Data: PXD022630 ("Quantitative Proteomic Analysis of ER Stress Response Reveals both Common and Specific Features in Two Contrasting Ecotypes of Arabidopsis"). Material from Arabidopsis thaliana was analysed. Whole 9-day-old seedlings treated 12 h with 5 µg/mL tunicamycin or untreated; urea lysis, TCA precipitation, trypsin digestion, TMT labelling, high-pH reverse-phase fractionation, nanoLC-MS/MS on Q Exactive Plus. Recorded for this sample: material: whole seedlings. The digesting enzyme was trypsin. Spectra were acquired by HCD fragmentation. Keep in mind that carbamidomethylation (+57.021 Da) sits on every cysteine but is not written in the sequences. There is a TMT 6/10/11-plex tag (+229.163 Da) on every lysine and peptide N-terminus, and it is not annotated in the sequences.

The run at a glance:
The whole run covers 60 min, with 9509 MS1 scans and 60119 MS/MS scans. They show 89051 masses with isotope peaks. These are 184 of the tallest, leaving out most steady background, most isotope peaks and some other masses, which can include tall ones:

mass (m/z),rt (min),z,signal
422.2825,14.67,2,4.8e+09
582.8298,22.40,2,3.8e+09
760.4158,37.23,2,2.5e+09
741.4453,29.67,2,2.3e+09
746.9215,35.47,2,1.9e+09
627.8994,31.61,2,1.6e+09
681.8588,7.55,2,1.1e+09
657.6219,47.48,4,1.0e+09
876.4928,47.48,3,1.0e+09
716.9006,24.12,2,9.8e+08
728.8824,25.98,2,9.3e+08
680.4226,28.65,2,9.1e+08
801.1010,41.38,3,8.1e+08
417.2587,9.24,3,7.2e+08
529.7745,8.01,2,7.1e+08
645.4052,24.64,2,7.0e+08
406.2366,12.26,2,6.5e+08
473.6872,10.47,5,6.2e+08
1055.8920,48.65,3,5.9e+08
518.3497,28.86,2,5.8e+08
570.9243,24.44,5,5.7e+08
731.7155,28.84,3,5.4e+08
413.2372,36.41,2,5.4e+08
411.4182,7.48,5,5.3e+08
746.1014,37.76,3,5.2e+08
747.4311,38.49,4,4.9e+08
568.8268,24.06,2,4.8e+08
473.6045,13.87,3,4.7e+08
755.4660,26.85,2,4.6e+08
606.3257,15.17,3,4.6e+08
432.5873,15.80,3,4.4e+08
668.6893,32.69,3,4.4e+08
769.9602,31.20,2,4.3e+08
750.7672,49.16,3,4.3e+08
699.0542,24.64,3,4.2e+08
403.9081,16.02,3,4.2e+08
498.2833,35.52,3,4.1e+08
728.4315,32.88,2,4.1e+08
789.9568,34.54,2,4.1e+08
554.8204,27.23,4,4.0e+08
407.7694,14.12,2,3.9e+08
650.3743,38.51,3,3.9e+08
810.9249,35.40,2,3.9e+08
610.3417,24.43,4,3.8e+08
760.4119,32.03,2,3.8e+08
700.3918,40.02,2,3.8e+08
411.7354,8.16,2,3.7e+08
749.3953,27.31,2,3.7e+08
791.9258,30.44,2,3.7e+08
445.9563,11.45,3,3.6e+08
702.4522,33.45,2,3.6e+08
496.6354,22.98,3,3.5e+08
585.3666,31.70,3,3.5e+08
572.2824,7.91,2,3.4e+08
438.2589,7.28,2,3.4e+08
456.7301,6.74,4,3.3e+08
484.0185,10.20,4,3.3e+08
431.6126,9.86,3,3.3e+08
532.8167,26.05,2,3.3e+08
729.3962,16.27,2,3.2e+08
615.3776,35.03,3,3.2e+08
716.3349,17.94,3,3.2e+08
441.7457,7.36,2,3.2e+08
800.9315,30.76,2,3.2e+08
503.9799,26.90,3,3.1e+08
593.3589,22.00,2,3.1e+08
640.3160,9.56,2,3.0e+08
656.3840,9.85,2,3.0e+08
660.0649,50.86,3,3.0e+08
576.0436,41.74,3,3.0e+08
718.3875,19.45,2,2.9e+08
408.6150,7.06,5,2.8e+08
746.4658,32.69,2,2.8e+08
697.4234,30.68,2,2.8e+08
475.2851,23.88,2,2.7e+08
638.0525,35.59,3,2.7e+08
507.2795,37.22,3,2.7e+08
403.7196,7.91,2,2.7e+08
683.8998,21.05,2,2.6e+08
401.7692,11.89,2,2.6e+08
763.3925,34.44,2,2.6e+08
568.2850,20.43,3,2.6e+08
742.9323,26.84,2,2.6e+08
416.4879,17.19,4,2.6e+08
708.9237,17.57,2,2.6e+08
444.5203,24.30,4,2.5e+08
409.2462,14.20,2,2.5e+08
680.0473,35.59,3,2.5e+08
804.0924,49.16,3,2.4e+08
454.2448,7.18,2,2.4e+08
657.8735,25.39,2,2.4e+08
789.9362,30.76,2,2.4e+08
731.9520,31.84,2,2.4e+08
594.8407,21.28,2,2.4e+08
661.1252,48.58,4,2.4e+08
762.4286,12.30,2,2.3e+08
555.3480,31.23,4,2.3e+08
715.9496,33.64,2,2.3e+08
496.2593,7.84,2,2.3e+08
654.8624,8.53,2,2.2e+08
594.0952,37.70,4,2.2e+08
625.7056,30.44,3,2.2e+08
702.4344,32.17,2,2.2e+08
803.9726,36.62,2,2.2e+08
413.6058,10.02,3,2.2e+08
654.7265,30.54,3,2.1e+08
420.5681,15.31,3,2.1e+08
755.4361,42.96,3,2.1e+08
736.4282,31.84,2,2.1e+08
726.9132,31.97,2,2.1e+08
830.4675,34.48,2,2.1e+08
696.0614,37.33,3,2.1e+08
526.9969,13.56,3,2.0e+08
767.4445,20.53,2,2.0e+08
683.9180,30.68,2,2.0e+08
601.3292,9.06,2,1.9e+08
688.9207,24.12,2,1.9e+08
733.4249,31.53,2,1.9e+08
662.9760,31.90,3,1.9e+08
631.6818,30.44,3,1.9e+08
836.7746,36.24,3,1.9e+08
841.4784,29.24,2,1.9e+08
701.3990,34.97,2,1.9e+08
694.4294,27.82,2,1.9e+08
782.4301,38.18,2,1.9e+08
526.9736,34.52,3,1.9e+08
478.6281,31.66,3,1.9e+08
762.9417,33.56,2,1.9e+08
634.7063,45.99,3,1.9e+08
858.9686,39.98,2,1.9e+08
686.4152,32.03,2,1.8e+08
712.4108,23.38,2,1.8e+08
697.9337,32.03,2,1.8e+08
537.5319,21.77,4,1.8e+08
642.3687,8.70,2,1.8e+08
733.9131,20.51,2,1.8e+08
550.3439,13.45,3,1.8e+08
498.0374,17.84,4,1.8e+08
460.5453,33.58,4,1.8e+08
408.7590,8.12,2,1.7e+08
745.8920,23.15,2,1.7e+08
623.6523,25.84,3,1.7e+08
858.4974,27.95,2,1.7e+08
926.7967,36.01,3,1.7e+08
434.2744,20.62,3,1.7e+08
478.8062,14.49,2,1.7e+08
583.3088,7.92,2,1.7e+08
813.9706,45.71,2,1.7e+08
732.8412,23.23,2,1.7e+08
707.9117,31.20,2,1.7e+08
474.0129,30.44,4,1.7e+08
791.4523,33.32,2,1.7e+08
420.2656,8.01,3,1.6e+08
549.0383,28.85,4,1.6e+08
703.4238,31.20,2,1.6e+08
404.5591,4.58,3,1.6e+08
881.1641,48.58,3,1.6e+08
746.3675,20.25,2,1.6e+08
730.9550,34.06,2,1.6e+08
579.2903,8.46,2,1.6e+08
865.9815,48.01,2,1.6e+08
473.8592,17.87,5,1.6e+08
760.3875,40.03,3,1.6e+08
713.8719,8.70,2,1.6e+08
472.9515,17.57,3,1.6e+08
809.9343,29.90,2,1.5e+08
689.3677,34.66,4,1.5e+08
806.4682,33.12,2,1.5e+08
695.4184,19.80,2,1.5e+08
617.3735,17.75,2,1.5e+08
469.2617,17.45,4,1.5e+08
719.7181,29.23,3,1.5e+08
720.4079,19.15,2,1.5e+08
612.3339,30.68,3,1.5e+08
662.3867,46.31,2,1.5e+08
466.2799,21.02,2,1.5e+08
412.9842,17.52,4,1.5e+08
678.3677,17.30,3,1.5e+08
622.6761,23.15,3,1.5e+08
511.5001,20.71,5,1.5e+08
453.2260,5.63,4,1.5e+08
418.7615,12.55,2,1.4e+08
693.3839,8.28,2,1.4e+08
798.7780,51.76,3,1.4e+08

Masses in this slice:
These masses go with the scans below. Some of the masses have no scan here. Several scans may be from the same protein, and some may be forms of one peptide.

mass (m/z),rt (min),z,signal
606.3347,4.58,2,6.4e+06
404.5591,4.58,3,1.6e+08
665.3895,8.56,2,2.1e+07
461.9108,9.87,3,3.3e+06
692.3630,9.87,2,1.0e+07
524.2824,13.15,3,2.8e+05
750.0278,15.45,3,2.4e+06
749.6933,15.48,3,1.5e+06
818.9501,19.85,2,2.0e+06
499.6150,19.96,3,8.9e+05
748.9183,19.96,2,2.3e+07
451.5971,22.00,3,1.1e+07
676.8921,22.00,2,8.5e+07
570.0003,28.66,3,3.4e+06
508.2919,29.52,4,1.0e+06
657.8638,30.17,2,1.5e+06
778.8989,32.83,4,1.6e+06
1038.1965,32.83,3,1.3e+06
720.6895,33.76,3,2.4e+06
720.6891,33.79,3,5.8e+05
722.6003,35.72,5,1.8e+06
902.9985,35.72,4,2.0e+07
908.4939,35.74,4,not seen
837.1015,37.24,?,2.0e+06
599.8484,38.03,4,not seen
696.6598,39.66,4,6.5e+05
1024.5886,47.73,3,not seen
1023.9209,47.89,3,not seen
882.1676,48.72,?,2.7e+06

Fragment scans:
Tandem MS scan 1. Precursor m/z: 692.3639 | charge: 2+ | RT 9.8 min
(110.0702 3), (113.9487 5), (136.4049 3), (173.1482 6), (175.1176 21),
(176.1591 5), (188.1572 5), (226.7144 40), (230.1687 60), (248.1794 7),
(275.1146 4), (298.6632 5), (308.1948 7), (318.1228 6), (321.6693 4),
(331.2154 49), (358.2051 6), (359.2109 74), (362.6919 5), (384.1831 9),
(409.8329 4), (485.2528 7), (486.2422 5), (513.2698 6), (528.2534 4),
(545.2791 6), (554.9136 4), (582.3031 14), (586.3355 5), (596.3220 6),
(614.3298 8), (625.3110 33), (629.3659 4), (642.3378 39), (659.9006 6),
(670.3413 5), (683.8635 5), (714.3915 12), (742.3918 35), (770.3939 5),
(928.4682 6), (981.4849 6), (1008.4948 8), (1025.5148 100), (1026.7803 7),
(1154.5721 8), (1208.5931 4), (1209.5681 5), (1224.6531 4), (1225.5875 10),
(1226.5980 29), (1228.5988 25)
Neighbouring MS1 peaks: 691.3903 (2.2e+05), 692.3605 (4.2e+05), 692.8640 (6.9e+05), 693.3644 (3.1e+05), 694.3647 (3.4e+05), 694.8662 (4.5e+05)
First choice: EPGTQPPLCR
Estimated confidence: 99%
Source protein: Probable methyltransferase PMT3 (At4g14360, Q93YV7) (or a close relative)
Peak labels: y1 175.1176, cleaved tag 230.1687, internal PPL 308.1948, y2-NH3 318.1228, y5++ 321.6693, a1 331.2154, b1 359.2109, internal PGTQ 384.1831, b3 513.2698, y4-NH3 528.2534, y4 545.2791, a4 586.3355, b4-H2O 596.3220, b4 614.3298, y5-NH3 625.3110, y5 642.3378, precursor-NH3++ 683.8635, a5 714.3915, b5 742.3918, y6 770.3939, y8 928.4682, y9-NH3 1008.4948, y9 1025.5148

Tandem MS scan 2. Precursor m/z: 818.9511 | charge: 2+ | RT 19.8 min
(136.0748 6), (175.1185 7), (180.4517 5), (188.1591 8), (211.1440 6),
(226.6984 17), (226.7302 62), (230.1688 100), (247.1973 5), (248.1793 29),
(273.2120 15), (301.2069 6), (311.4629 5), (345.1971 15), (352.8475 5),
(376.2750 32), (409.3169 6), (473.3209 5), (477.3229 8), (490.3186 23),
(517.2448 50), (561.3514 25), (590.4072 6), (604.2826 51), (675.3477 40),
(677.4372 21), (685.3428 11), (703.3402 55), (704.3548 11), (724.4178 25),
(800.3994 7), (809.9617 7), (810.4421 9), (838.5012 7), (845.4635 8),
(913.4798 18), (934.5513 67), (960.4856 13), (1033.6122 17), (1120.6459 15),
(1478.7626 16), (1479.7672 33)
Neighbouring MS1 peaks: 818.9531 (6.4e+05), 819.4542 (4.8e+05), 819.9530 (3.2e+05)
First choice: DGDSVPLYANK
Estimated confidence: 99%
Source protein: Transmembrane 9 superfamily member 3 (TMN3, Q9ZPS7)
Peak labels: imm Y 136.0748, internal PL 211.1440, cleaved tag 230.1688, b1 345.1971, y1 376.2750, y2 490.3186, b3 517.2448, y3 561.3514, b4 604.2826, a5 675.3477, b5-H2O 685.3428, b5 703.3402, b5 13C 704.3548, y4 724.4178, b6 800.3994, precursor-NH3++ 810.4421, b7 913.4798, y6 934.5513, y7 1033.6122, y8 1120.6459

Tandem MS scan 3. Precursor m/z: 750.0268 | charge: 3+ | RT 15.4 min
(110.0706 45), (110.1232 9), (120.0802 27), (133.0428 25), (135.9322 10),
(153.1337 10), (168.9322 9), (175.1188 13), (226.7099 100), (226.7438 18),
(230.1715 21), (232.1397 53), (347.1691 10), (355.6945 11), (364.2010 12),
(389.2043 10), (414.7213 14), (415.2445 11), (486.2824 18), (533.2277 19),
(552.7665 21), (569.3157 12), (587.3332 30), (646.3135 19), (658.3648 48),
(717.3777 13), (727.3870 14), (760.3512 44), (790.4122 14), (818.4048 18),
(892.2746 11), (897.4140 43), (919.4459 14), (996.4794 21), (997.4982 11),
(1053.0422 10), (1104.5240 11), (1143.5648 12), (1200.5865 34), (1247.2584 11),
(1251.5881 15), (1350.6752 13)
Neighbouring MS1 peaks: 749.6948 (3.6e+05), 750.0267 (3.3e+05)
First choice: GAGATACTQGFVHNLGEDGR with an M+1 precursor
Estimated confidence: 99%
Source protein: Helicase ATP-binding domain-containing protein (AXX17_At5g33380, A0A178UJD5)
Peak labels: imm H 110.0706, imm F 120.0802, imm C(cam) 133.0428, y1 175.1188, cleaved tag 230.1715, y2 232.1397, y3 347.1691, b3 415.2445, b4 486.2824, y5 533.2277, b5-H2O 569.3157, b5 587.3332, y6 646.3135, b6 658.3648, y7 760.3512, a7 790.4122, b7 818.4048, y8 897.4140, b8 919.4459, y9 996.4794, y9 13C 997.4982, b10 1104.5240, y10 1143.5648, y11 1200.5865, b11 1251.5881, b12 1350.6752

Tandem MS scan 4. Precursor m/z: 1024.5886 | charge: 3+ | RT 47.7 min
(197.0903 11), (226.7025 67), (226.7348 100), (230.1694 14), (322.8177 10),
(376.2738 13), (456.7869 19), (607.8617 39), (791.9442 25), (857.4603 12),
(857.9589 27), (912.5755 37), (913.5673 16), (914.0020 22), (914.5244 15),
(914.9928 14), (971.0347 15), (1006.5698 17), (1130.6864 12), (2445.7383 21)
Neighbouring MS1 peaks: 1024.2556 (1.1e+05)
First choice: VENIGKDPAAEMLLAFPPTQIK with an M+2 precursor
Estimated confidence: 90%
Source protein: Dolichyl-diphosphooligosaccharide--protein glycosyltransferase subunit 1B (OST1B, Q9ZUA0)
Peak labels: cleaved tag 230.1694, y1 376.2738, y6++ 456.7869, b7++ 607.8617, b11++ 791.9442, b12++ 857.4603, b12++ 13C 857.9589, y6 912.5755, y6 13C 913.5673, b13++ 914.0020, y21+++ 914.5244, y8 1130.6864

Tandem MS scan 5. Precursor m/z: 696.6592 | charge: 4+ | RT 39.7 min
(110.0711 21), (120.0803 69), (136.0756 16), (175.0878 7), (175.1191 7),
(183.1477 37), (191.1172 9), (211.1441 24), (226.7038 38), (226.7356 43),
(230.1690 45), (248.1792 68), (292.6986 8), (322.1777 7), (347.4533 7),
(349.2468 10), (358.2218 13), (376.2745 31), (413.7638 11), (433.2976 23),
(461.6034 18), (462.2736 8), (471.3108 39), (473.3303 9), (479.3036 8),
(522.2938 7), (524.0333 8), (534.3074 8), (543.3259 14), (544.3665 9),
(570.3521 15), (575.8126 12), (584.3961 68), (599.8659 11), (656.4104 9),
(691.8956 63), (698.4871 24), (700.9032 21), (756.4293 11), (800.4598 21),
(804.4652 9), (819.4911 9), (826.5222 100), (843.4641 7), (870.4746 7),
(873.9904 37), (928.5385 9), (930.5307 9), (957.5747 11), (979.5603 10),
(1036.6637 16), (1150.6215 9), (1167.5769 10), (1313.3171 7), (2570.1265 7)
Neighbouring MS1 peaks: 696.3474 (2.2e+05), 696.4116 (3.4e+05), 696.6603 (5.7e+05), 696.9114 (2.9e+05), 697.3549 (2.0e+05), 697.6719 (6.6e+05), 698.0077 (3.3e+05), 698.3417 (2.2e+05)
First choice: unassigned

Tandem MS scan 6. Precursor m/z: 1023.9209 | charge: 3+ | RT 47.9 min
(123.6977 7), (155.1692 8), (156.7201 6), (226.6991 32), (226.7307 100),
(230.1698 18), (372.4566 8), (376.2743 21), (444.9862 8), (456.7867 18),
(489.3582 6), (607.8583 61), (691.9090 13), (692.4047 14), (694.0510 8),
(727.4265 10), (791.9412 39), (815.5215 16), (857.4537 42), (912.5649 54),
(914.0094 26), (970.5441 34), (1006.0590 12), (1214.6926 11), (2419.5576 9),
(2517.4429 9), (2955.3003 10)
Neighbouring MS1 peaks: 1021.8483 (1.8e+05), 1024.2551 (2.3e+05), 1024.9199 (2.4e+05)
First choice: VENIGKDPAAEMLLAFPPTQIK
Estimated confidence: 99%
Source protein: Dolichyl-diphosphooligosaccharide--protein glycosyltransferase subunit 1B (OST1B, Q9ZUA0)
Peak labels: cleaved tag 230.1698, y1 376.2743, y6++ 456.7867, y2 489.3582, b7++ 607.8583, b9++ 691.9090, b9++ 13C 692.4047, b10++ 727.4265, b11++ 791.9412, y5 815.5215, b12++ 857.4537, y6 912.5649, b13++ 914.0094, b14++ 970.5441, b15++ 1006.0590, b7 1214.6926

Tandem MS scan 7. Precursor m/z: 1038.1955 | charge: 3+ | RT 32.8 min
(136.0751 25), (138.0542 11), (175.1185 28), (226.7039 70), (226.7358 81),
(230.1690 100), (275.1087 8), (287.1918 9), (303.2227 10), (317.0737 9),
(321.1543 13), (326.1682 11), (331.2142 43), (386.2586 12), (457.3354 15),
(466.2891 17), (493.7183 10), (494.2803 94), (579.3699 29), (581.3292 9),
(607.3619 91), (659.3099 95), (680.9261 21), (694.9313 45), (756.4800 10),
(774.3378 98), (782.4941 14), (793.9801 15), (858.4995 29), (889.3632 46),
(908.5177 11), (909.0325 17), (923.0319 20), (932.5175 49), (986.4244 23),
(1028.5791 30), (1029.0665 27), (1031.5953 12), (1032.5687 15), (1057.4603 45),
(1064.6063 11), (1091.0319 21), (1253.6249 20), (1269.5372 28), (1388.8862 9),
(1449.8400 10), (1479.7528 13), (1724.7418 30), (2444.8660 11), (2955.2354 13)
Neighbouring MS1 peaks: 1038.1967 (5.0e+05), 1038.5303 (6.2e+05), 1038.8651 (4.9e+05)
First choice: TYLPLDVKPTEQPDAPN(deam)DTGYYR
Estimated confidence: 99%
Source protein: Dolichyl-diphosphooligosaccharide--protein glycosyltransferase subunit 1B (OST1B, Q9ZUA0)
Peak labels: imm Y 136.0751, y1 175.1185, cleaved tag 230.1690, a1 303.2227, y2-NH3 321.1543, internal PLD 326.1682, b1 331.2142, internal VK 457.3354, a2 466.2891, y8++ 493.7183, b2 494.2803, a3 579.3699, b3 607.3619, y5 659.3099, b8++ 694.9313, y6 774.3378, internal PLDVK 782.4941, b10++ 793.9801, b11++ 858.4995, y7 889.3632, b6 932.5175, y8 986.4244, b14++ 1028.5791, b14++ 13C 1029.0665, b7 1031.5953, y9 1057.4603, y17++ 1091.0319, y20++ 1253.6249, y11 1269.5372, y15 1724.7418

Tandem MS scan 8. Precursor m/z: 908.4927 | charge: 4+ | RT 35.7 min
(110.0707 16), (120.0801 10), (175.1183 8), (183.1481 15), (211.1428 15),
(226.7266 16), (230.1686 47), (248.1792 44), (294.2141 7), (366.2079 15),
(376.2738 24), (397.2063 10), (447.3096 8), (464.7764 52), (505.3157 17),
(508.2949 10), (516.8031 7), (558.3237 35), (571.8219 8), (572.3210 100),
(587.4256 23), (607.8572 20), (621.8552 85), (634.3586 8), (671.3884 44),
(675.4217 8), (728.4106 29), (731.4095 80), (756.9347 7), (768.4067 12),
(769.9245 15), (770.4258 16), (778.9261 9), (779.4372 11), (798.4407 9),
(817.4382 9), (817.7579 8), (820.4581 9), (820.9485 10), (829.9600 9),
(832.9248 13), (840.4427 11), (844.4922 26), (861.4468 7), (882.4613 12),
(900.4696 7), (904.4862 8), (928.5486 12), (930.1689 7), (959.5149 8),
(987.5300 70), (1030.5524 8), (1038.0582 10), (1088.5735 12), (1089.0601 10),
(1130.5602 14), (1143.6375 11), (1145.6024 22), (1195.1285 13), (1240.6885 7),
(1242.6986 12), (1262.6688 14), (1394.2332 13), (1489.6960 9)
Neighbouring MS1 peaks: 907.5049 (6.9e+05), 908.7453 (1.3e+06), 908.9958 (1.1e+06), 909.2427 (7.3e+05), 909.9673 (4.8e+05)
First choice: KPEDSQVVNTTPLVETATPIADIPEEK with a sodium ion in place of a proton (+21.982 Da) (unlocalised)
Estimated confidence: 90%
Source protein: Dehydrin ERD10 (ERD10, P42759)
Peak labels: internal PL-CO 183.1481, internal PL 211.1428, cleaved tag 230.1686, b1++ 294.2141, y4++ 366.2079, y1 376.2738, internal PIAD 397.2063, b4++ 464.7764, y2 505.3157, b5++ 508.2949, b6++ 572.3210, b1 587.4256, b7++ 621.8552, y3 634.3586, b8++ 671.3884, b9++ 728.4106, y4 731.4095, b10-H2O++ 769.9245, b10-NH3++ 770.4258, b10++ 778.9261, b10++ 13C 779.4372, b11-H2O++ 820.4581, b11-NH3++ 820.9485, y13++ 832.9248, y5 844.4922, y14++ 882.4613, b4 928.5486, y6 959.5149, y16++ 987.5300, y7 1030.5524, y17++ 1038.0582, y18++ 1088.5735, y18++ 13C 1089.0601, b6 1143.6375, b17++ 1145.6024, y20++ 1195.1285, y9 1240.6885, b7 1242.6986, b22++ 1394.2332

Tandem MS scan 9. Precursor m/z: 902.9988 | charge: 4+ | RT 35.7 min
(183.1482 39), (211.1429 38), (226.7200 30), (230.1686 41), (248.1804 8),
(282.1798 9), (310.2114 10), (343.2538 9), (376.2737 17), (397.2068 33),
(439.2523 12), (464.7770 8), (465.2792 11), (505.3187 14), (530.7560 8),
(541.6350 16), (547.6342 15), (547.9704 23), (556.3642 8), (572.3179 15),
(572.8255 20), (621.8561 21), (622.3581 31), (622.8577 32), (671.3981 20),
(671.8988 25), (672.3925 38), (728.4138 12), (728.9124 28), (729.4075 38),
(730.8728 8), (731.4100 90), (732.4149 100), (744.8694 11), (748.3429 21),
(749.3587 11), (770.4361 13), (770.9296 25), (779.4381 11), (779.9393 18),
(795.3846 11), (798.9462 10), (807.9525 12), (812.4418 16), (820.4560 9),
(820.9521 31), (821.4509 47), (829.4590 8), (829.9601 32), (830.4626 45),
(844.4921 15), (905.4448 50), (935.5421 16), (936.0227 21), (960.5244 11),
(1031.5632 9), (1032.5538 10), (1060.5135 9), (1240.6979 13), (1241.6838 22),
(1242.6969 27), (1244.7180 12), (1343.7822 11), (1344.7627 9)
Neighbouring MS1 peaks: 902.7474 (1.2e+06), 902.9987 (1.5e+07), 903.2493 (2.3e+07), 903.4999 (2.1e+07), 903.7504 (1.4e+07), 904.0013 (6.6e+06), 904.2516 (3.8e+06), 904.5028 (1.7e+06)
Against scan 8, the neutral mass is about 21.98 Da lighter. Shared peaks include scan 8's b7++, b8++, b9++, y1, y2, y4, y5 and y9.
First choice: KPEDSQVVNTTPLVETATPIADIPEEK
Estimated confidence: 90%
Source protein: Dehydrin ERD10 (ERD10, P42759)
Peak labels: cleaved tag 230.1686, internal PIA 282.1798, internal PLV 310.2114, y1 376.2737, internal PIAD 397.2068, internal PLVE 439.2523, b4++ 464.7770, y2 505.3187, b6++ 572.3179, b6++ 13C 572.8255, b7++ 621.8561, b7++ 13C 622.3581, b7++ 13C2 622.8577, b8++ 671.3981, b8++ 13C 671.8988, b8++ 13C2 672.3925, b9++ 728.4138, y4 731.4100, b10-NH3++ 770.4361, b11-H2O++ 820.4560, b11-NH3++ 820.9521, b11-NH3++ 13C 821.4509, b11++ 829.4590, y5 844.4921, y9 1240.6979, b7 1242.6969

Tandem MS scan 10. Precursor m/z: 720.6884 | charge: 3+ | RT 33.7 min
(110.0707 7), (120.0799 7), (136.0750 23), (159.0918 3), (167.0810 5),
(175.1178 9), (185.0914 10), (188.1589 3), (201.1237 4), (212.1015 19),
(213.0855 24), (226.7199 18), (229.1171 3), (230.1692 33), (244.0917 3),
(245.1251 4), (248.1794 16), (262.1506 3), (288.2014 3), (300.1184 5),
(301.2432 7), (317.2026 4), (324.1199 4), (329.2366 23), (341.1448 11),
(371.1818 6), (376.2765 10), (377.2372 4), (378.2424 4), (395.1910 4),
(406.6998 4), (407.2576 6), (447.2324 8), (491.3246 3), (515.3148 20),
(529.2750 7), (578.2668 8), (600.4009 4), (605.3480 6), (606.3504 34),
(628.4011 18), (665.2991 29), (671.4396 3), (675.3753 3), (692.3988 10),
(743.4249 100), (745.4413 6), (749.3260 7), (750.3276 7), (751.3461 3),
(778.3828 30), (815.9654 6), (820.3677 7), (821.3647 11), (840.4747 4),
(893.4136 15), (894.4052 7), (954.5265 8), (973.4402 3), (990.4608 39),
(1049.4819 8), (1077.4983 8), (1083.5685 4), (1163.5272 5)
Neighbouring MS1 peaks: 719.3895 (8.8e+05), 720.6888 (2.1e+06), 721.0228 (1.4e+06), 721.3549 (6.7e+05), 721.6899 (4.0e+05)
First choice: VWLDPNESPDISMANSR
Estimated confidence: 99%
Source protein: Ribosomal protein L19 (AXX17_At1g01940, A0A178WAH0)
Peak labels: imm W 159.0918, internal SP-H2O 167.0810, y1 175.1178, internal SP 185.0914, internal IS 201.1237, internal PN 212.1015, internal DP 213.0855, internal LD 229.1171, cleaved tag 230.1692, internal NE 244.0917, y2-NH3 245.1251, y2 262.1506, internal SPD 300.1184, a1 301.2432, b1 329.2366, internal PNE 341.1448, y4 447.2324, b2 515.3148, y5 578.2668, a3 600.4009, b3 628.4011, y6 665.2991, b4 743.4249, y7 778.3828, b5 840.4747, y8 893.4136, y8 13C 894.4052, b6 954.5265, y9-NH3 973.4402, y9 990.4608, y10 1077.4983, b7 1083.5685

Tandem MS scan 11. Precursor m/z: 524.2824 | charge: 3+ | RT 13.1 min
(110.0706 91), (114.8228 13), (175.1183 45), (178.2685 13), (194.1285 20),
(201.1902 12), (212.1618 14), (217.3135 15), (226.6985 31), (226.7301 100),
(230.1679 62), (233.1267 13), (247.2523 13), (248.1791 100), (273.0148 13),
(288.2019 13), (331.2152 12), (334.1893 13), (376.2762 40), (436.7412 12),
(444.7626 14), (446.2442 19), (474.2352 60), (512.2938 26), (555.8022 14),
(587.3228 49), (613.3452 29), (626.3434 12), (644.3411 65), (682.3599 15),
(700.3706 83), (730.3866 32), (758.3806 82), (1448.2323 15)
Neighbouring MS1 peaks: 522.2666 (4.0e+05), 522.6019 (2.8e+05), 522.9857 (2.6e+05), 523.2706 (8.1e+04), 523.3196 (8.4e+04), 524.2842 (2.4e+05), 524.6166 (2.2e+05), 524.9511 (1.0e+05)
First choice: DEIGNISTSHLR
Estimated confidence: 99%
Source protein: Dolichyl-diphosphooligosaccharide--protein glycosyltransferase subunit 1B (OST1B, Q9ZUA0)
Peak labels: imm H 110.0706, y1 175.1183, cleaved tag 230.1679, y2 288.2019, a2 446.2442, b2 474.2352, y4 512.2938, b3 587.3228, y5 613.3452, b4 644.3411, y6-H2O 682.3599, y6 700.3706, a5 730.3866, b5 758.3806

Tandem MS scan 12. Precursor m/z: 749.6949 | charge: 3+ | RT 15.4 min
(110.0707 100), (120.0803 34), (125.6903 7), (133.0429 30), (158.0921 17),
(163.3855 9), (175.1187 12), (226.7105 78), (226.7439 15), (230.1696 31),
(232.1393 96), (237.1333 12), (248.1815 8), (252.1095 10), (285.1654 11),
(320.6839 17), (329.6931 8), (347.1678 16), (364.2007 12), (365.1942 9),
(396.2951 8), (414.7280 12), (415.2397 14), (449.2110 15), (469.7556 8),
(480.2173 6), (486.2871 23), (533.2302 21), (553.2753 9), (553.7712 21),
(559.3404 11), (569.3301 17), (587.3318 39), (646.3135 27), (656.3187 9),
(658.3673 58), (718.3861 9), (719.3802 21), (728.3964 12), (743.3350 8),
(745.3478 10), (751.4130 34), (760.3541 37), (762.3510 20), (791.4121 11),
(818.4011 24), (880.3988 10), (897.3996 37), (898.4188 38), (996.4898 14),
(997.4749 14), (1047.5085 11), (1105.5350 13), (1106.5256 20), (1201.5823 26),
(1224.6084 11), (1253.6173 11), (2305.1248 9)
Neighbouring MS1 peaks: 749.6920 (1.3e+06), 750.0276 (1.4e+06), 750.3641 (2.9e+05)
First choice: GAGATACTQGFVHNLGEDGR
Estimated confidence: 99%
Source protein: Helicase ATP-binding domain-containing protein (AXX17_At5g33380, A0A178UJD5)
Peak labels: imm H 110.0707, imm F 120.0803, imm C(cam) 133.0429, y1-NH3 158.0921, y1 175.1187, cleaved tag 230.1696, y2 232.1393, internal VH 237.1333, internal HN 252.1095, y3 347.1678, internal HNL 365.1942, y8++ 449.2110, b4 486.2871, y5 533.2302, a5 559.3404, b5-H2O 569.3301, b5 587.3318, y6 646.3135, b6 658.3673, y7-NH3 743.3350, y7 760.3541, b7 818.4011, y8-NH3 880.3988, y9 996.4898, b9 1047.5085

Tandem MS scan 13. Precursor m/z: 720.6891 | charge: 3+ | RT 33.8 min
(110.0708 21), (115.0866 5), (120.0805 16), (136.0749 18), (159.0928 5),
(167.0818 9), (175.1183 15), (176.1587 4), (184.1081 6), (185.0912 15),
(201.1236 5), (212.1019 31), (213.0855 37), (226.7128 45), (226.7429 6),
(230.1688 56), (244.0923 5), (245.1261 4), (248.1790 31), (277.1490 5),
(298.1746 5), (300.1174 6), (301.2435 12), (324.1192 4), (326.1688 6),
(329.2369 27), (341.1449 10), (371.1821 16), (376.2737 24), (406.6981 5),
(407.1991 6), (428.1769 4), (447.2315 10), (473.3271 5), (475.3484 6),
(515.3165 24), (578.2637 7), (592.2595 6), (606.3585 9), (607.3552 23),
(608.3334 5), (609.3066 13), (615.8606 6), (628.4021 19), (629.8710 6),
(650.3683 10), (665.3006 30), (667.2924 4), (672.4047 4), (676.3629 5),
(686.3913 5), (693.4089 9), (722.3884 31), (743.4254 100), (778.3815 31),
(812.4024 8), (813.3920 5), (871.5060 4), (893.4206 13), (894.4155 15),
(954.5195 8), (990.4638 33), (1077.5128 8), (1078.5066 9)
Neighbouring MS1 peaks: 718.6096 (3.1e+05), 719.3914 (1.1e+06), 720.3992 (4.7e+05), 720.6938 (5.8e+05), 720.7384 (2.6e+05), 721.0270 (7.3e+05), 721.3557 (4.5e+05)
The same precursor as scan 10 and at about the same time. The peaks in common include scan 10's b4, b6, y1, y4, y5, y6, y7 and y9.
First choice: VWLDPNESPDISMANSR
Estimated confidence: 99%
Source protein: Ribosomal protein L19 (AXX17_At1g01940, A0A178WAH0)
Peak labels: imm W 159.0928, y1 175.1183, cleaved tag 230.1688, y2-NH3 245.1261, internal SPD 300.1174, a1 301.2435, internal LDP 326.1688, b1 329.2369, internal PNE 341.1449, internal PNES 428.1769, y4 447.2315, b2 515.3165, y5 578.2637, b3 628.4021, y6 665.3006, b4 743.4254, y7 778.3815, b6 954.5195, y9 990.4638

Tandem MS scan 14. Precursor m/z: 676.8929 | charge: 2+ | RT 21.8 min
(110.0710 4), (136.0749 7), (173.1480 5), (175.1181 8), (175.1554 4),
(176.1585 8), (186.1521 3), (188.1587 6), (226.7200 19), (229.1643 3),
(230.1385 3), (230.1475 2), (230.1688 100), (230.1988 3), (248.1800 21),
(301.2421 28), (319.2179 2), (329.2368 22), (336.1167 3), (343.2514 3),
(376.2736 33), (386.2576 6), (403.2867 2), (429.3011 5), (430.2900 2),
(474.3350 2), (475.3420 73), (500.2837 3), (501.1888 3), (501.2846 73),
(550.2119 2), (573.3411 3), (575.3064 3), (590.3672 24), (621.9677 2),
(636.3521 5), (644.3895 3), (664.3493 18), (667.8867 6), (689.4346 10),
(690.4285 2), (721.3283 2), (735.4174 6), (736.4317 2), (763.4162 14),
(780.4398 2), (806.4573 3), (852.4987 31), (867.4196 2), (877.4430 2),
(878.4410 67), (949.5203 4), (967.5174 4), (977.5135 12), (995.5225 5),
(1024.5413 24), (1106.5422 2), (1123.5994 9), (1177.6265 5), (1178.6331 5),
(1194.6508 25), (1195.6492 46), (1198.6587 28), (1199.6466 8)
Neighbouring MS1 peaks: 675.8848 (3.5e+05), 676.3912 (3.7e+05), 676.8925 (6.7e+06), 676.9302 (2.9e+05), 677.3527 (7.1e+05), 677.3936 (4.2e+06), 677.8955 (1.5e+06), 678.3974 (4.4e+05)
First choice: VGDYVDVK
Estimated confidence: 99%
Source protein: Large ribosomal subunit protein eL21z/eL21y (RPL21A, Q43291) (or a close relative)
Peak labels: imm Y 136.0749, cleaved tag 230.1688, a1 301.2421, b1 329.2368, internal GDY 336.1167, y1 376.2736, b2 386.2576, y2 475.3420, b3 501.2846, y3-NH3 573.3411, y3 590.3672, a4 636.3521, b4 664.3493, precursor-H2O++ 667.8867, y4 689.4346, y4 13C 690.4285, a5 735.4174, a5 13C 736.4317, b5 763.4162, y5 852.4987, b6 878.4410, y6-H2O 949.5203, y6 967.5174, b7 977.5135, y7 1024.5413

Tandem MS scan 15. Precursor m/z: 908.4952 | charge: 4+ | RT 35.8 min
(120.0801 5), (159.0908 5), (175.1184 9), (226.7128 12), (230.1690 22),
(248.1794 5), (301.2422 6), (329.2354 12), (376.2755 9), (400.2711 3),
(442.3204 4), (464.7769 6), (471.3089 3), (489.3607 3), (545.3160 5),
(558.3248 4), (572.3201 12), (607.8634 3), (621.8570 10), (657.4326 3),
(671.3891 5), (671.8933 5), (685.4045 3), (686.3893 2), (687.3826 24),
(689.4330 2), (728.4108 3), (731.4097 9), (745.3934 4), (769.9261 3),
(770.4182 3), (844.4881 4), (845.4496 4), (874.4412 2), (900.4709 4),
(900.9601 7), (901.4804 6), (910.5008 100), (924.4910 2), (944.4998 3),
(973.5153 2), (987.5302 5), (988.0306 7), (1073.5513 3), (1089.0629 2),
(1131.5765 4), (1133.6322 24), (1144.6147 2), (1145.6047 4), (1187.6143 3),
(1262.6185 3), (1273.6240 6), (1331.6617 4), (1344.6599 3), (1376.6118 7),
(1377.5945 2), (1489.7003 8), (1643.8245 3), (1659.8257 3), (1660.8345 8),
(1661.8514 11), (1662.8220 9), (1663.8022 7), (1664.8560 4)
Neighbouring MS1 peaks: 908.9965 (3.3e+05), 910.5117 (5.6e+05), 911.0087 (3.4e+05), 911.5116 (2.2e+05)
First choice: KPEDSQVVNTTPLVETATPIADIPEEK with a sodium ion in place of a proton (+21.982 Da); the site is not settled
Estimated confidence: 40%
Also possible: something unlisted (60%)
Source protein: Dehydrin ERD10 (ERD10, P42759), if the peptide is right
Peak labels: cleaved tag 230.1690, y1 376.2755, b4++ 464.7769, b6++ 572.3201, b7++ 621.8570, b8++ 671.3891, b8++ 13C 671.8933, b9++ 728.4108, y4 731.4097, b10-H2O++ 769.9261, b10-NH3++ 770.4182, y5 844.4881, y16++ 987.5302, y16++ 13C 988.0306, b17++ 1145.6047, b18-NH3++ 1187.6143, y13 1664.8560

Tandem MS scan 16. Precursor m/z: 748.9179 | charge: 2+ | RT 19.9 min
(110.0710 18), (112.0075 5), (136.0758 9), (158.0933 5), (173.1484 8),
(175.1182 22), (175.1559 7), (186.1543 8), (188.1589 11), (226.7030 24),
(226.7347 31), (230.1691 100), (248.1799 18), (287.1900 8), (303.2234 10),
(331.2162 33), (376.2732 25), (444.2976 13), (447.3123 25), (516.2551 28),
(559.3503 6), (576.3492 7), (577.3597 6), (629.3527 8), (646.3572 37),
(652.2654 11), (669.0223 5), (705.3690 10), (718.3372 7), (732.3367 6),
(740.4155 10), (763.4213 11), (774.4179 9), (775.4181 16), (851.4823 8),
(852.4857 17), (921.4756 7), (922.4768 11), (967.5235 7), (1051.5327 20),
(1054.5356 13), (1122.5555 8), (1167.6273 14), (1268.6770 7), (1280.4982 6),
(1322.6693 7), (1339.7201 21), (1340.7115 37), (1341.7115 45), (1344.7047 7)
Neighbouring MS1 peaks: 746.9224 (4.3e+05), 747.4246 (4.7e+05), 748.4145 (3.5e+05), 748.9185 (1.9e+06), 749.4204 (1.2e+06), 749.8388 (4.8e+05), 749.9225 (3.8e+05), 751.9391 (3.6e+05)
First choice: TLSDQFEAK
Estimated confidence: 99%
Source protein: Ribosomal protein L19 (AXX17_At1g01940, A0A178WAH0) (or a close relative)
Peak labels: cleaved tag 230.1691, a1 303.2234, b1 331.2162, y1 376.2732, b2 444.2976, y2 447.3123, y3 576.3492, b4 646.3572, precursor-NH3++ 740.4155, b5 774.4179, y5 851.4823, b6 921.4756

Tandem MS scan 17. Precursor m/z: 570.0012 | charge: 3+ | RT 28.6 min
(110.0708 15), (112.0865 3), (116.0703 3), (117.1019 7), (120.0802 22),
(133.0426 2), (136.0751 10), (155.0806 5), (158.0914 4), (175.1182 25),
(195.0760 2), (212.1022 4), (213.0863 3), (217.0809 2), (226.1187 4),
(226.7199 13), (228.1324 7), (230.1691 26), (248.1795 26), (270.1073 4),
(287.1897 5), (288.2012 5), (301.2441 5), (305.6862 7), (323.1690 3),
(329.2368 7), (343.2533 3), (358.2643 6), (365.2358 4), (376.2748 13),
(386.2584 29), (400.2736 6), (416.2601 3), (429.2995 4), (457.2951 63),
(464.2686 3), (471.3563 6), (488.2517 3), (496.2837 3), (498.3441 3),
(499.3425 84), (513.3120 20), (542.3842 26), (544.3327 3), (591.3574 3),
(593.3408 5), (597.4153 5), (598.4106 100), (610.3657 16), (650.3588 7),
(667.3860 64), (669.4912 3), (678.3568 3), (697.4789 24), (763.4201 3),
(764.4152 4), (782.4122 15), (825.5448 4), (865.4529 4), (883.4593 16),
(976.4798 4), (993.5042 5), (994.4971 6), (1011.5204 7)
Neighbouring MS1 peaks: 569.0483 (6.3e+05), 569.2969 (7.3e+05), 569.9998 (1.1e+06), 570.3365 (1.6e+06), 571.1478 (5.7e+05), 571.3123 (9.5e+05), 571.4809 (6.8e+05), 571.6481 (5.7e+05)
First choice: GVLVVQTDGPPQLR
Estimated confidence: 99%
Source protein: GUS2 (AXX17_At5g07590, A0A178UMH6)
Peak labels: imm R-NH3 112.0865, internal GP 155.0806, y1-NH3 158.0914, y1 175.1182, internal TD 217.0809, internal PQ 226.1187, internal VQ 228.1324, cleaved tag 230.1691, internal DGP 270.1073, b1 287.1897, y2 288.2012, y5++ 305.6862, internal PPQ 323.1690, a2 358.2643, b2 386.2584, y3 416.2601, y4-NH3 496.2837, b3 499.3425, y4 513.3120, y5-NH3 593.3408, b4 598.4106, y5 610.3657, y6-NH3 650.3588, y6 667.3860, a5 669.4912, b5 697.4789, y7 782.4122, y8-H2O 865.4529, y8 883.4593, y9-H2O 993.5042, y9-NH3 994.4971, y9 1011.5204

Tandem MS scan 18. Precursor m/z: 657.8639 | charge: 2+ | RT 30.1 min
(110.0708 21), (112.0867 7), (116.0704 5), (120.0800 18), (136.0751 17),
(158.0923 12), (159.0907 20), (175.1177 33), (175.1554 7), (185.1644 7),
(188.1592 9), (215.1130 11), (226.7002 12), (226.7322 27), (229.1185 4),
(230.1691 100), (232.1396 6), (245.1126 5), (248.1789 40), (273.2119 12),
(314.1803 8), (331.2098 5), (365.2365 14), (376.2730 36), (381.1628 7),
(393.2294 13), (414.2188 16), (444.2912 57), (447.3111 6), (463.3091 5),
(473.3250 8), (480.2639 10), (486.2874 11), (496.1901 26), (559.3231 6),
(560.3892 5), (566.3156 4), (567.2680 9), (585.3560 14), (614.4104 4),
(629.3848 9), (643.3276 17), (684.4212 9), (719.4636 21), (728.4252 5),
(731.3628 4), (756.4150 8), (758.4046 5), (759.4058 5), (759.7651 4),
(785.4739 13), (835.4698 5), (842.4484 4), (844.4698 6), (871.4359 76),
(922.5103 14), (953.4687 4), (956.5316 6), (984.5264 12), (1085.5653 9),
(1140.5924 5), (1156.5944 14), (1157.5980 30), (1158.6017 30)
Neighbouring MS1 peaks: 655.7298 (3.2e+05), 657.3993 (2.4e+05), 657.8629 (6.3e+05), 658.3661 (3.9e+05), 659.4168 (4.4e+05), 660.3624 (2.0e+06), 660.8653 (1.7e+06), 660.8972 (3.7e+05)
First choice: YSYLDIVGR
Estimated confidence: 99%
Source protein: Dolichyl-diphosphooligosaccharide--protein glycosyltransferase subunit 1B (OST1B, Q9ZUA0)
Peak labels: imm R-NH3 112.0867, imm Y 136.0751, y1-NH3 158.0923, y1 175.1177, y2-NH3 215.1130, cleaved tag 230.1691, y2 232.1396, y3-NH3 314.1803, y3 331.2098, a1 365.2365, b1 393.2294, y4 444.2912, b2 480.2639, y5 559.3231, b3 643.3276, a4 728.4252, b4 756.4150, y7 835.4698, b5 871.4359, y8 922.5103, a6 956.5316, b6 984.5264, b8 1140.5924

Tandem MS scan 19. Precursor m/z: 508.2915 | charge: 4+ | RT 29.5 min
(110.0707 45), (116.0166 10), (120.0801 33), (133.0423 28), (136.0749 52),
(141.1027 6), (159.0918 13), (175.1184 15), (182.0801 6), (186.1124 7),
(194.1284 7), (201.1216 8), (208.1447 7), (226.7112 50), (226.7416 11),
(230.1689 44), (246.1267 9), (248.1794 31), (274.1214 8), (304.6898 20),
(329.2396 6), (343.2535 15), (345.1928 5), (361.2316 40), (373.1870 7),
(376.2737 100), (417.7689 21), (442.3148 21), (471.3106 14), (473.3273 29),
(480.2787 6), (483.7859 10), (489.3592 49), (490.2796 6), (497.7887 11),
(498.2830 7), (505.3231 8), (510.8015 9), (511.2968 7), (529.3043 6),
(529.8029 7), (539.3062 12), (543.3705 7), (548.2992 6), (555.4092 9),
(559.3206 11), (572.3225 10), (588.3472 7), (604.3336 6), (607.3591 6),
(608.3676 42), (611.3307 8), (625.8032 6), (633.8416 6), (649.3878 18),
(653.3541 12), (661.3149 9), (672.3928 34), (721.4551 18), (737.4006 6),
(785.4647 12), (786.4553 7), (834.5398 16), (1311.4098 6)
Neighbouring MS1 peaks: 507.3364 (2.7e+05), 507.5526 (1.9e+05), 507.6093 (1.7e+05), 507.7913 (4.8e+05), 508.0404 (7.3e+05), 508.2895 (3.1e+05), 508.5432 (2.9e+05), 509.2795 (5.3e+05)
First choice: IQHIICTGNLCIK with an M+2 precursor
Estimated confidence: 99%
Source protein: Vacuolar protein sorting-associated protein 29 (VPS29, Q9STT2)
Peak labels: imm H 110.0707, imm C(cam) 133.0423, cleaved tag 230.1689, internal IC-CO 246.1267, internal IC 274.1214, b3++ 304.6898, b1 343.2535, b4++ 361.2316, y1 376.2737, b5++ 417.7689, b2 471.3106, y2 489.3592, b6++ 497.7887, b6++ 13C 498.2830, b7-H2O++ 539.3062, b3 608.3676, b9++ 633.8416, y3 649.3878, b4 721.4551, b5 834.5398

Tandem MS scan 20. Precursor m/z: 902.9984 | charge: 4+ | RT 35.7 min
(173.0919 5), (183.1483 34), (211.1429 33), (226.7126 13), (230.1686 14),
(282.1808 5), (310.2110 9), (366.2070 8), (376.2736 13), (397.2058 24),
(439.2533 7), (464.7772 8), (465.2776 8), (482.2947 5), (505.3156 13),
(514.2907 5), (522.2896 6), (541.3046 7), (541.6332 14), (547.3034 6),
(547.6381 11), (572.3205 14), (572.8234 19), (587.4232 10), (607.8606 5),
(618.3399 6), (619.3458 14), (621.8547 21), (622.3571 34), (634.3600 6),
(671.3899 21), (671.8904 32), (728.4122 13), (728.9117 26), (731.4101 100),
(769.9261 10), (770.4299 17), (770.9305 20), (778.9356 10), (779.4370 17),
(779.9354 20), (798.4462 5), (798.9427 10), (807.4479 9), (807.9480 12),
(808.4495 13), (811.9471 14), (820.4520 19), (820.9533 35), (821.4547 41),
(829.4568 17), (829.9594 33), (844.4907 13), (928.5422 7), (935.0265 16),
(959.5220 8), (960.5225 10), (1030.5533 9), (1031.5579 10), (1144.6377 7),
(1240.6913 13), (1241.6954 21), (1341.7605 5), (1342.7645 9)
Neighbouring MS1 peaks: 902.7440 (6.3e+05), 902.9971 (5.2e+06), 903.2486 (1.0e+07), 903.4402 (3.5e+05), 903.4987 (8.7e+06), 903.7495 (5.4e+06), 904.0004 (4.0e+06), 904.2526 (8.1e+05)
Same precursor as scan 9 and at about the same time. The peaks in common include that scan's b8++, b9++, b11++, y1, y2, y4, y5 and y9.
First choice: KPEDSQVVNTTPLVETATPIADIPEEK
Estimated confidence: 98%
Source protein: Dehydrin ERD10 (ERD10, P42759)
Peak labels: cleaved tag 230.1686, internal PIA 282.1808, internal PLV 310.2110, y4++ 366.2070, y1 376.2736, internal PIAD 397.2058, internal PLVE 439.2533, b4++ 464.7772, b4++ 13C 465.2776, y2 505.3156, b6++ 572.3205, b6++ 13C 572.8234, b1 587.4232, b7++ 621.8547, y3 634.3600, b8++ 671.3899, b8++ 13C 671.8904, b9++ 728.4122, y4 731.4101, b10-H2O++ 769.9261, b10-NH3++ 770.4299, b10-NH3++ 13C 770.9305, b10++ 778.9356, b10++ 13C 779.4370, b10++ 13C2 779.9354, b11-H2O++ 820.4520, b11-NH3++ 820.9533, b11-NH3++ 13C 821.4547, b11++ 829.4568, b11++ 13C 829.9594, y5 844.4907, b4 928.5422, y6 959.5220, y7 1030.5533, y7 13C 1031.5579, y9 1240.6913, b8 1341.7605

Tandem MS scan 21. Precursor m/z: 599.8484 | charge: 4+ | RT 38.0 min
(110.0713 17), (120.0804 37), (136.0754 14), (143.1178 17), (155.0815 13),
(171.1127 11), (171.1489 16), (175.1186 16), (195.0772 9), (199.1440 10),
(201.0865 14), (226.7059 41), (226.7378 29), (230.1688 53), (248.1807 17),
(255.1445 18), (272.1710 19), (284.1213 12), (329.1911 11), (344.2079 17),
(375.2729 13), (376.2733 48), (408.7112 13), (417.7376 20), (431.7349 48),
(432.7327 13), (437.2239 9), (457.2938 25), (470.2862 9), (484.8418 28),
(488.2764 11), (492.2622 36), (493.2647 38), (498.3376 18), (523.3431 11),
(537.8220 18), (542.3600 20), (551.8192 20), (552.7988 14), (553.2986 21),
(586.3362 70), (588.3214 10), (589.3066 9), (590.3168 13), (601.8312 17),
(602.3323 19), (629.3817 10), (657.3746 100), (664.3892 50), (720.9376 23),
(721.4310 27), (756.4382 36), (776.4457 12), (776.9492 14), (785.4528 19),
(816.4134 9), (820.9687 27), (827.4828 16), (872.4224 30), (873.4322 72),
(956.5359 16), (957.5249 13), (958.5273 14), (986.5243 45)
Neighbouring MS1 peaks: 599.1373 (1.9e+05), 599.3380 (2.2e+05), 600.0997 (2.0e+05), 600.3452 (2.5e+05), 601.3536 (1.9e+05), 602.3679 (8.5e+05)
First choice: NIEAVAEIEDDKIIIPR
Estimated confidence: 99%
Source protein: Protein TRIGALACTOSYLDIACYLGLYCEROL 2, chloroplastic (TGD2, Q9LTR2)
Peak labels: y1 175.1186, cleaved tag 230.1688, y2-NH3 255.1445, y2 272.1710, b1 344.2079, b2 457.2938, y6++ 484.8418, y4 498.3376, y7++ 542.3600, b3 586.3362, internal DDK 588.3214, a4 629.3817, b4 657.3746, y9++ 664.3892, y10++ 720.9376, y10++ 13C 721.4310, b5 756.4382, y11-H2O++ 776.4457, y11-NH3++ 776.9492, y11++ 785.4528, y12++ 820.9687, b6 827.4828, b7 956.5359, b7 13C 957.5249, b7 13C2 958.5273

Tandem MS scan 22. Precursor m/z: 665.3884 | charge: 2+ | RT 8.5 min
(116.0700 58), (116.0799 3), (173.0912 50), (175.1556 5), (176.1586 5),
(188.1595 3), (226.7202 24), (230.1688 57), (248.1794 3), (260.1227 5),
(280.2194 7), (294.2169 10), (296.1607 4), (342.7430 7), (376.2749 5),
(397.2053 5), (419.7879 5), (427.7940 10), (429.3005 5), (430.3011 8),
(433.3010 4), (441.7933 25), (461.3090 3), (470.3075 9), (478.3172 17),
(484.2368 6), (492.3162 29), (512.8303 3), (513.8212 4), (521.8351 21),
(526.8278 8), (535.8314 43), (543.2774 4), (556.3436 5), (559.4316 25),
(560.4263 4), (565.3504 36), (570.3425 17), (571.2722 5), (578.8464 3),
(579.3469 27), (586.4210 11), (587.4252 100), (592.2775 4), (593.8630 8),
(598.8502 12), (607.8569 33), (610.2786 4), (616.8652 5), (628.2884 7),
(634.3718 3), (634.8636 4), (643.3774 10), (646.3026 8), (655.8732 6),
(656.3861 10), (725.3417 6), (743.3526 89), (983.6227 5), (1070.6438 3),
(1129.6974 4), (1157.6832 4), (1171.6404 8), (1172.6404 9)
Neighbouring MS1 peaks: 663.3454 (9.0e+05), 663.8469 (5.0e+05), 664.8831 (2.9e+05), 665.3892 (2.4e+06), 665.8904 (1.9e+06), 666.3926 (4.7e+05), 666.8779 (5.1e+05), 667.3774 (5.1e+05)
First choice: KPPTTSSGP
Estimated confidence: 99%
Source protein: Vacuolar protein sorting-associated protein 29 (VPS29, Q9STT2)
Peak labels: y1 116.0700, y2 173.0912, cleaved tag 230.1688, y3 260.1227, internal PPT 296.1607, internal PPTT 397.2053, b4++ 441.7933, internal PPTTS 484.2368, b5++ 492.3162, b6-H2O++ 526.8278, b6++ 535.8314, a1 559.4316, a1 13C 560.4263, b7-H2O++ 570.3425, internal PPTTSS 571.2722, b7++ 579.3469, b1 587.4252, b8-H2O++ 598.8502, b8++ 607.8569, y7-H2O 628.2884, y7 646.3026, precursor-H2O++ 656.3861, y8-H2O 725.3417, y8 743.3526, b5 983.6227, a7 1129.6974, b7 1157.6832

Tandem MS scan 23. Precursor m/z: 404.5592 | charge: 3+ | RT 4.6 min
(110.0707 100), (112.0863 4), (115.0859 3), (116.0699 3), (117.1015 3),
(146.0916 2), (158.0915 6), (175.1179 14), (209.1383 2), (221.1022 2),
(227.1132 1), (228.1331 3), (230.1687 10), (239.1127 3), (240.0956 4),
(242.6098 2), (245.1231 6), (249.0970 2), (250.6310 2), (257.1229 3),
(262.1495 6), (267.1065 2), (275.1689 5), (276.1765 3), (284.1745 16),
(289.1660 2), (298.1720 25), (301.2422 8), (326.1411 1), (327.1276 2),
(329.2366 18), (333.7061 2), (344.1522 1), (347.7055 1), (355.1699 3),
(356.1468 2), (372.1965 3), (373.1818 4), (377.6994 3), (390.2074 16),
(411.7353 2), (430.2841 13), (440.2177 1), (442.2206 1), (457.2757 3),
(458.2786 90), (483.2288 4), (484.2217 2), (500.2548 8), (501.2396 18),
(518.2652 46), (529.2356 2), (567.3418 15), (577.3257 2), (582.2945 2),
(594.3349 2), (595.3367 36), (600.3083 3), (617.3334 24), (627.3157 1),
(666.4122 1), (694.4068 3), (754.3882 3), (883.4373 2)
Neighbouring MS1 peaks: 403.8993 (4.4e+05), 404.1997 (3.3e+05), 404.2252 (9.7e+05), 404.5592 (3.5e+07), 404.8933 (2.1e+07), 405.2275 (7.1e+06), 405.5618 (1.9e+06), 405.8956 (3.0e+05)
First choice: VEHVQQSR
Estimated confidence: 99%
Source protein: Large ribosomal subunit protein eL21z/eL21y (RPL21A, Q43291) (or a close relative)
Peak labels: imm H 110.0707, imm R-NH3 112.0863, y1-NH3 158.0915, y1 175.1179, internal VQ 228.1331, cleaved tag 230.1687, internal EH-CO 239.1127, y2-NH3 245.1231, internal EH-H2O 249.0970, y4-H2O++ 250.6310, internal QQ 257.1229, y2 262.1495, internal EH 267.1065, b3-H2O++ 289.1660, b3++ 298.1720, a1 301.2422, internal QQS-H2O 326.1411, b1 329.2366, internal QQS 344.1522, b4++ 347.7055, y3-H2O 372.1965, y3-NH3 373.1818, y6++ 377.6994, y3 390.2074, b5++ 411.7353, a2 430.2841, y7++ 442.2206, b2 458.2786, y4-H2O 500.2548, y4-NH3 501.2396, y4 518.2652, a3 567.3418, b3-H2O 577.3257, b3 595.3367, y5-NH3 600.3083, y5 617.3334, a4 666.4122, b4 694.4068, y6 754.3882, y7 883.4373

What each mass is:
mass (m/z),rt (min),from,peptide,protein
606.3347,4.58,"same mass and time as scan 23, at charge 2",VEHVQQSR,RPL21A (or a close relative)
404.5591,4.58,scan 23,VEHVQQSR,RPL21A (or a close relative)
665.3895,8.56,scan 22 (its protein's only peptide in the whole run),KPPTTSSGP,VPS29 (rests on one peptide)
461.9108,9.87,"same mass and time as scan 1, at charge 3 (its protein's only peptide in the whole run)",EPGTQPPLCR,At4g14360 (or a close relative) (rests on one peptide)
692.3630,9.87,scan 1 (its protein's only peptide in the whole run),EPGTQPPLCR,At4g14360 (or a close relative) (rests on one peptide)
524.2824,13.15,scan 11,DEIGNISTSHLR,OST1B
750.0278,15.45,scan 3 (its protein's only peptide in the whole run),GAGATACTQGFVHNLGEDGR with an M+1 precursor,Helicase ATP-binding domain-containing protein (A0A178UJD5) (rests on one peptide)
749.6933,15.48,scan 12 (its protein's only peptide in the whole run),GAGATACTQGFVHNLGEDGR,Helicase ATP-binding domain-containing protein (A0A178UJD5) (rests on one peptide)
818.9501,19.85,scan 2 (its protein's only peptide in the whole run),DGDSVPLYANK,TMN3 (rests on one peptide)
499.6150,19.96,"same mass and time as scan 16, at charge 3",TLSDQFEAK,Ribosomal protein L19 (A0A178WAH0) (or a close relative)
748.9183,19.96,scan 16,TLSDQFEAK,Ribosomal protein L19 (A0A178WAH0) (or a close relative)
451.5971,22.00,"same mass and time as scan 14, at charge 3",VGDYVDVK,RPL21A (or a close relative)
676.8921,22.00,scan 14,VGDYVDVK,RPL21A (or a close relative)
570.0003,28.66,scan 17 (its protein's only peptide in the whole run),GVLVVQTDGPPQLR,GUS2 (A0A178UMH6) (rests on one peptide)
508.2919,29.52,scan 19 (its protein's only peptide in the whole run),IQHIICTGNLCIK with an M+2 precursor,VPS29 (rests on one peptide)
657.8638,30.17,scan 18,YSYLDIVGR,OST1B
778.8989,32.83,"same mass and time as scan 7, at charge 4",TYLPLDVKPTEQPDAPN(deam)DTGYYR,OST1B
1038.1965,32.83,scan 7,TYLPLDVKPTEQPDAPN(deam)DTGYYR,OST1B
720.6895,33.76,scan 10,VWLDPNESPDISMANSR,Ribosomal protein L19 (A0A178WAH0)
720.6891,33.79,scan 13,VWLDPNESPDISMANSR,Ribosomal protein L19 (A0A178WAH0)
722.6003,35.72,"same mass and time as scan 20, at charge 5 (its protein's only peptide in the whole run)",KPEDSQVVNTTPLVETATPIADIPEEK,ERD10 (rests on one peptide)
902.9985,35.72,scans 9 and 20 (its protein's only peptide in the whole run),KPEDSQVVNTTPLVETATPIADIPEEK,ERD10 (rests on one peptide)
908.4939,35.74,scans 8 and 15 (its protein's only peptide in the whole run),KPEDSQVVNTTPLVETATPIADIPEEK with a sodium ion in place of a proton (+21.982 Da); the site is not settled,ERD10 (rests on one peptide)
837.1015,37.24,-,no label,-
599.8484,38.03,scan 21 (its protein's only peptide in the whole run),NIEAVAEIEDDKIIIPR,TGD2 (rests on one peptide)
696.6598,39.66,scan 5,no label,-
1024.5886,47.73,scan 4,VENIGKDPAAEMLLAFPPTQIK with an M+2 precursor,OST1B
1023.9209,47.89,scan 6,VENIGKDPAAEMLLAFPPTQIK,OST1B
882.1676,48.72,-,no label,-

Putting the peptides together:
- Scans 4, 6, 7, 11 and 18: 4 peptides of Dolichyl-diphosphooligosaccharide--protein glycosyltransferase subunit 1B (OST1B, Q9ZUA0). These scans cover residues 51-72, 90-112, 294-305 and 396-404 of its 464 residues.
- Scans 10, 13 and 16: 2 peptides of Ribosomal protein L19 (AXX17_At1g01940, A0A178WAH0). These scans cover residues 22-38 and 154-162 of its 214 residues. 1 of the peptides could also come from a close relative.
- Scans 14 and 23: 2 peptides of Large ribosomal subunit protein eL21z/eL21y (RPL21A, Q43291). These scans cover residues 36-43 and 93-100 of its 164 residues. Each could also come from a close relative.
- Scans 19 and 22: 2 peptides of Vacuolar protein sorting-associated protein 29 (VPS29, Q9STT2). These scans cover residues 32-44 and 182-190 of its 190 residues.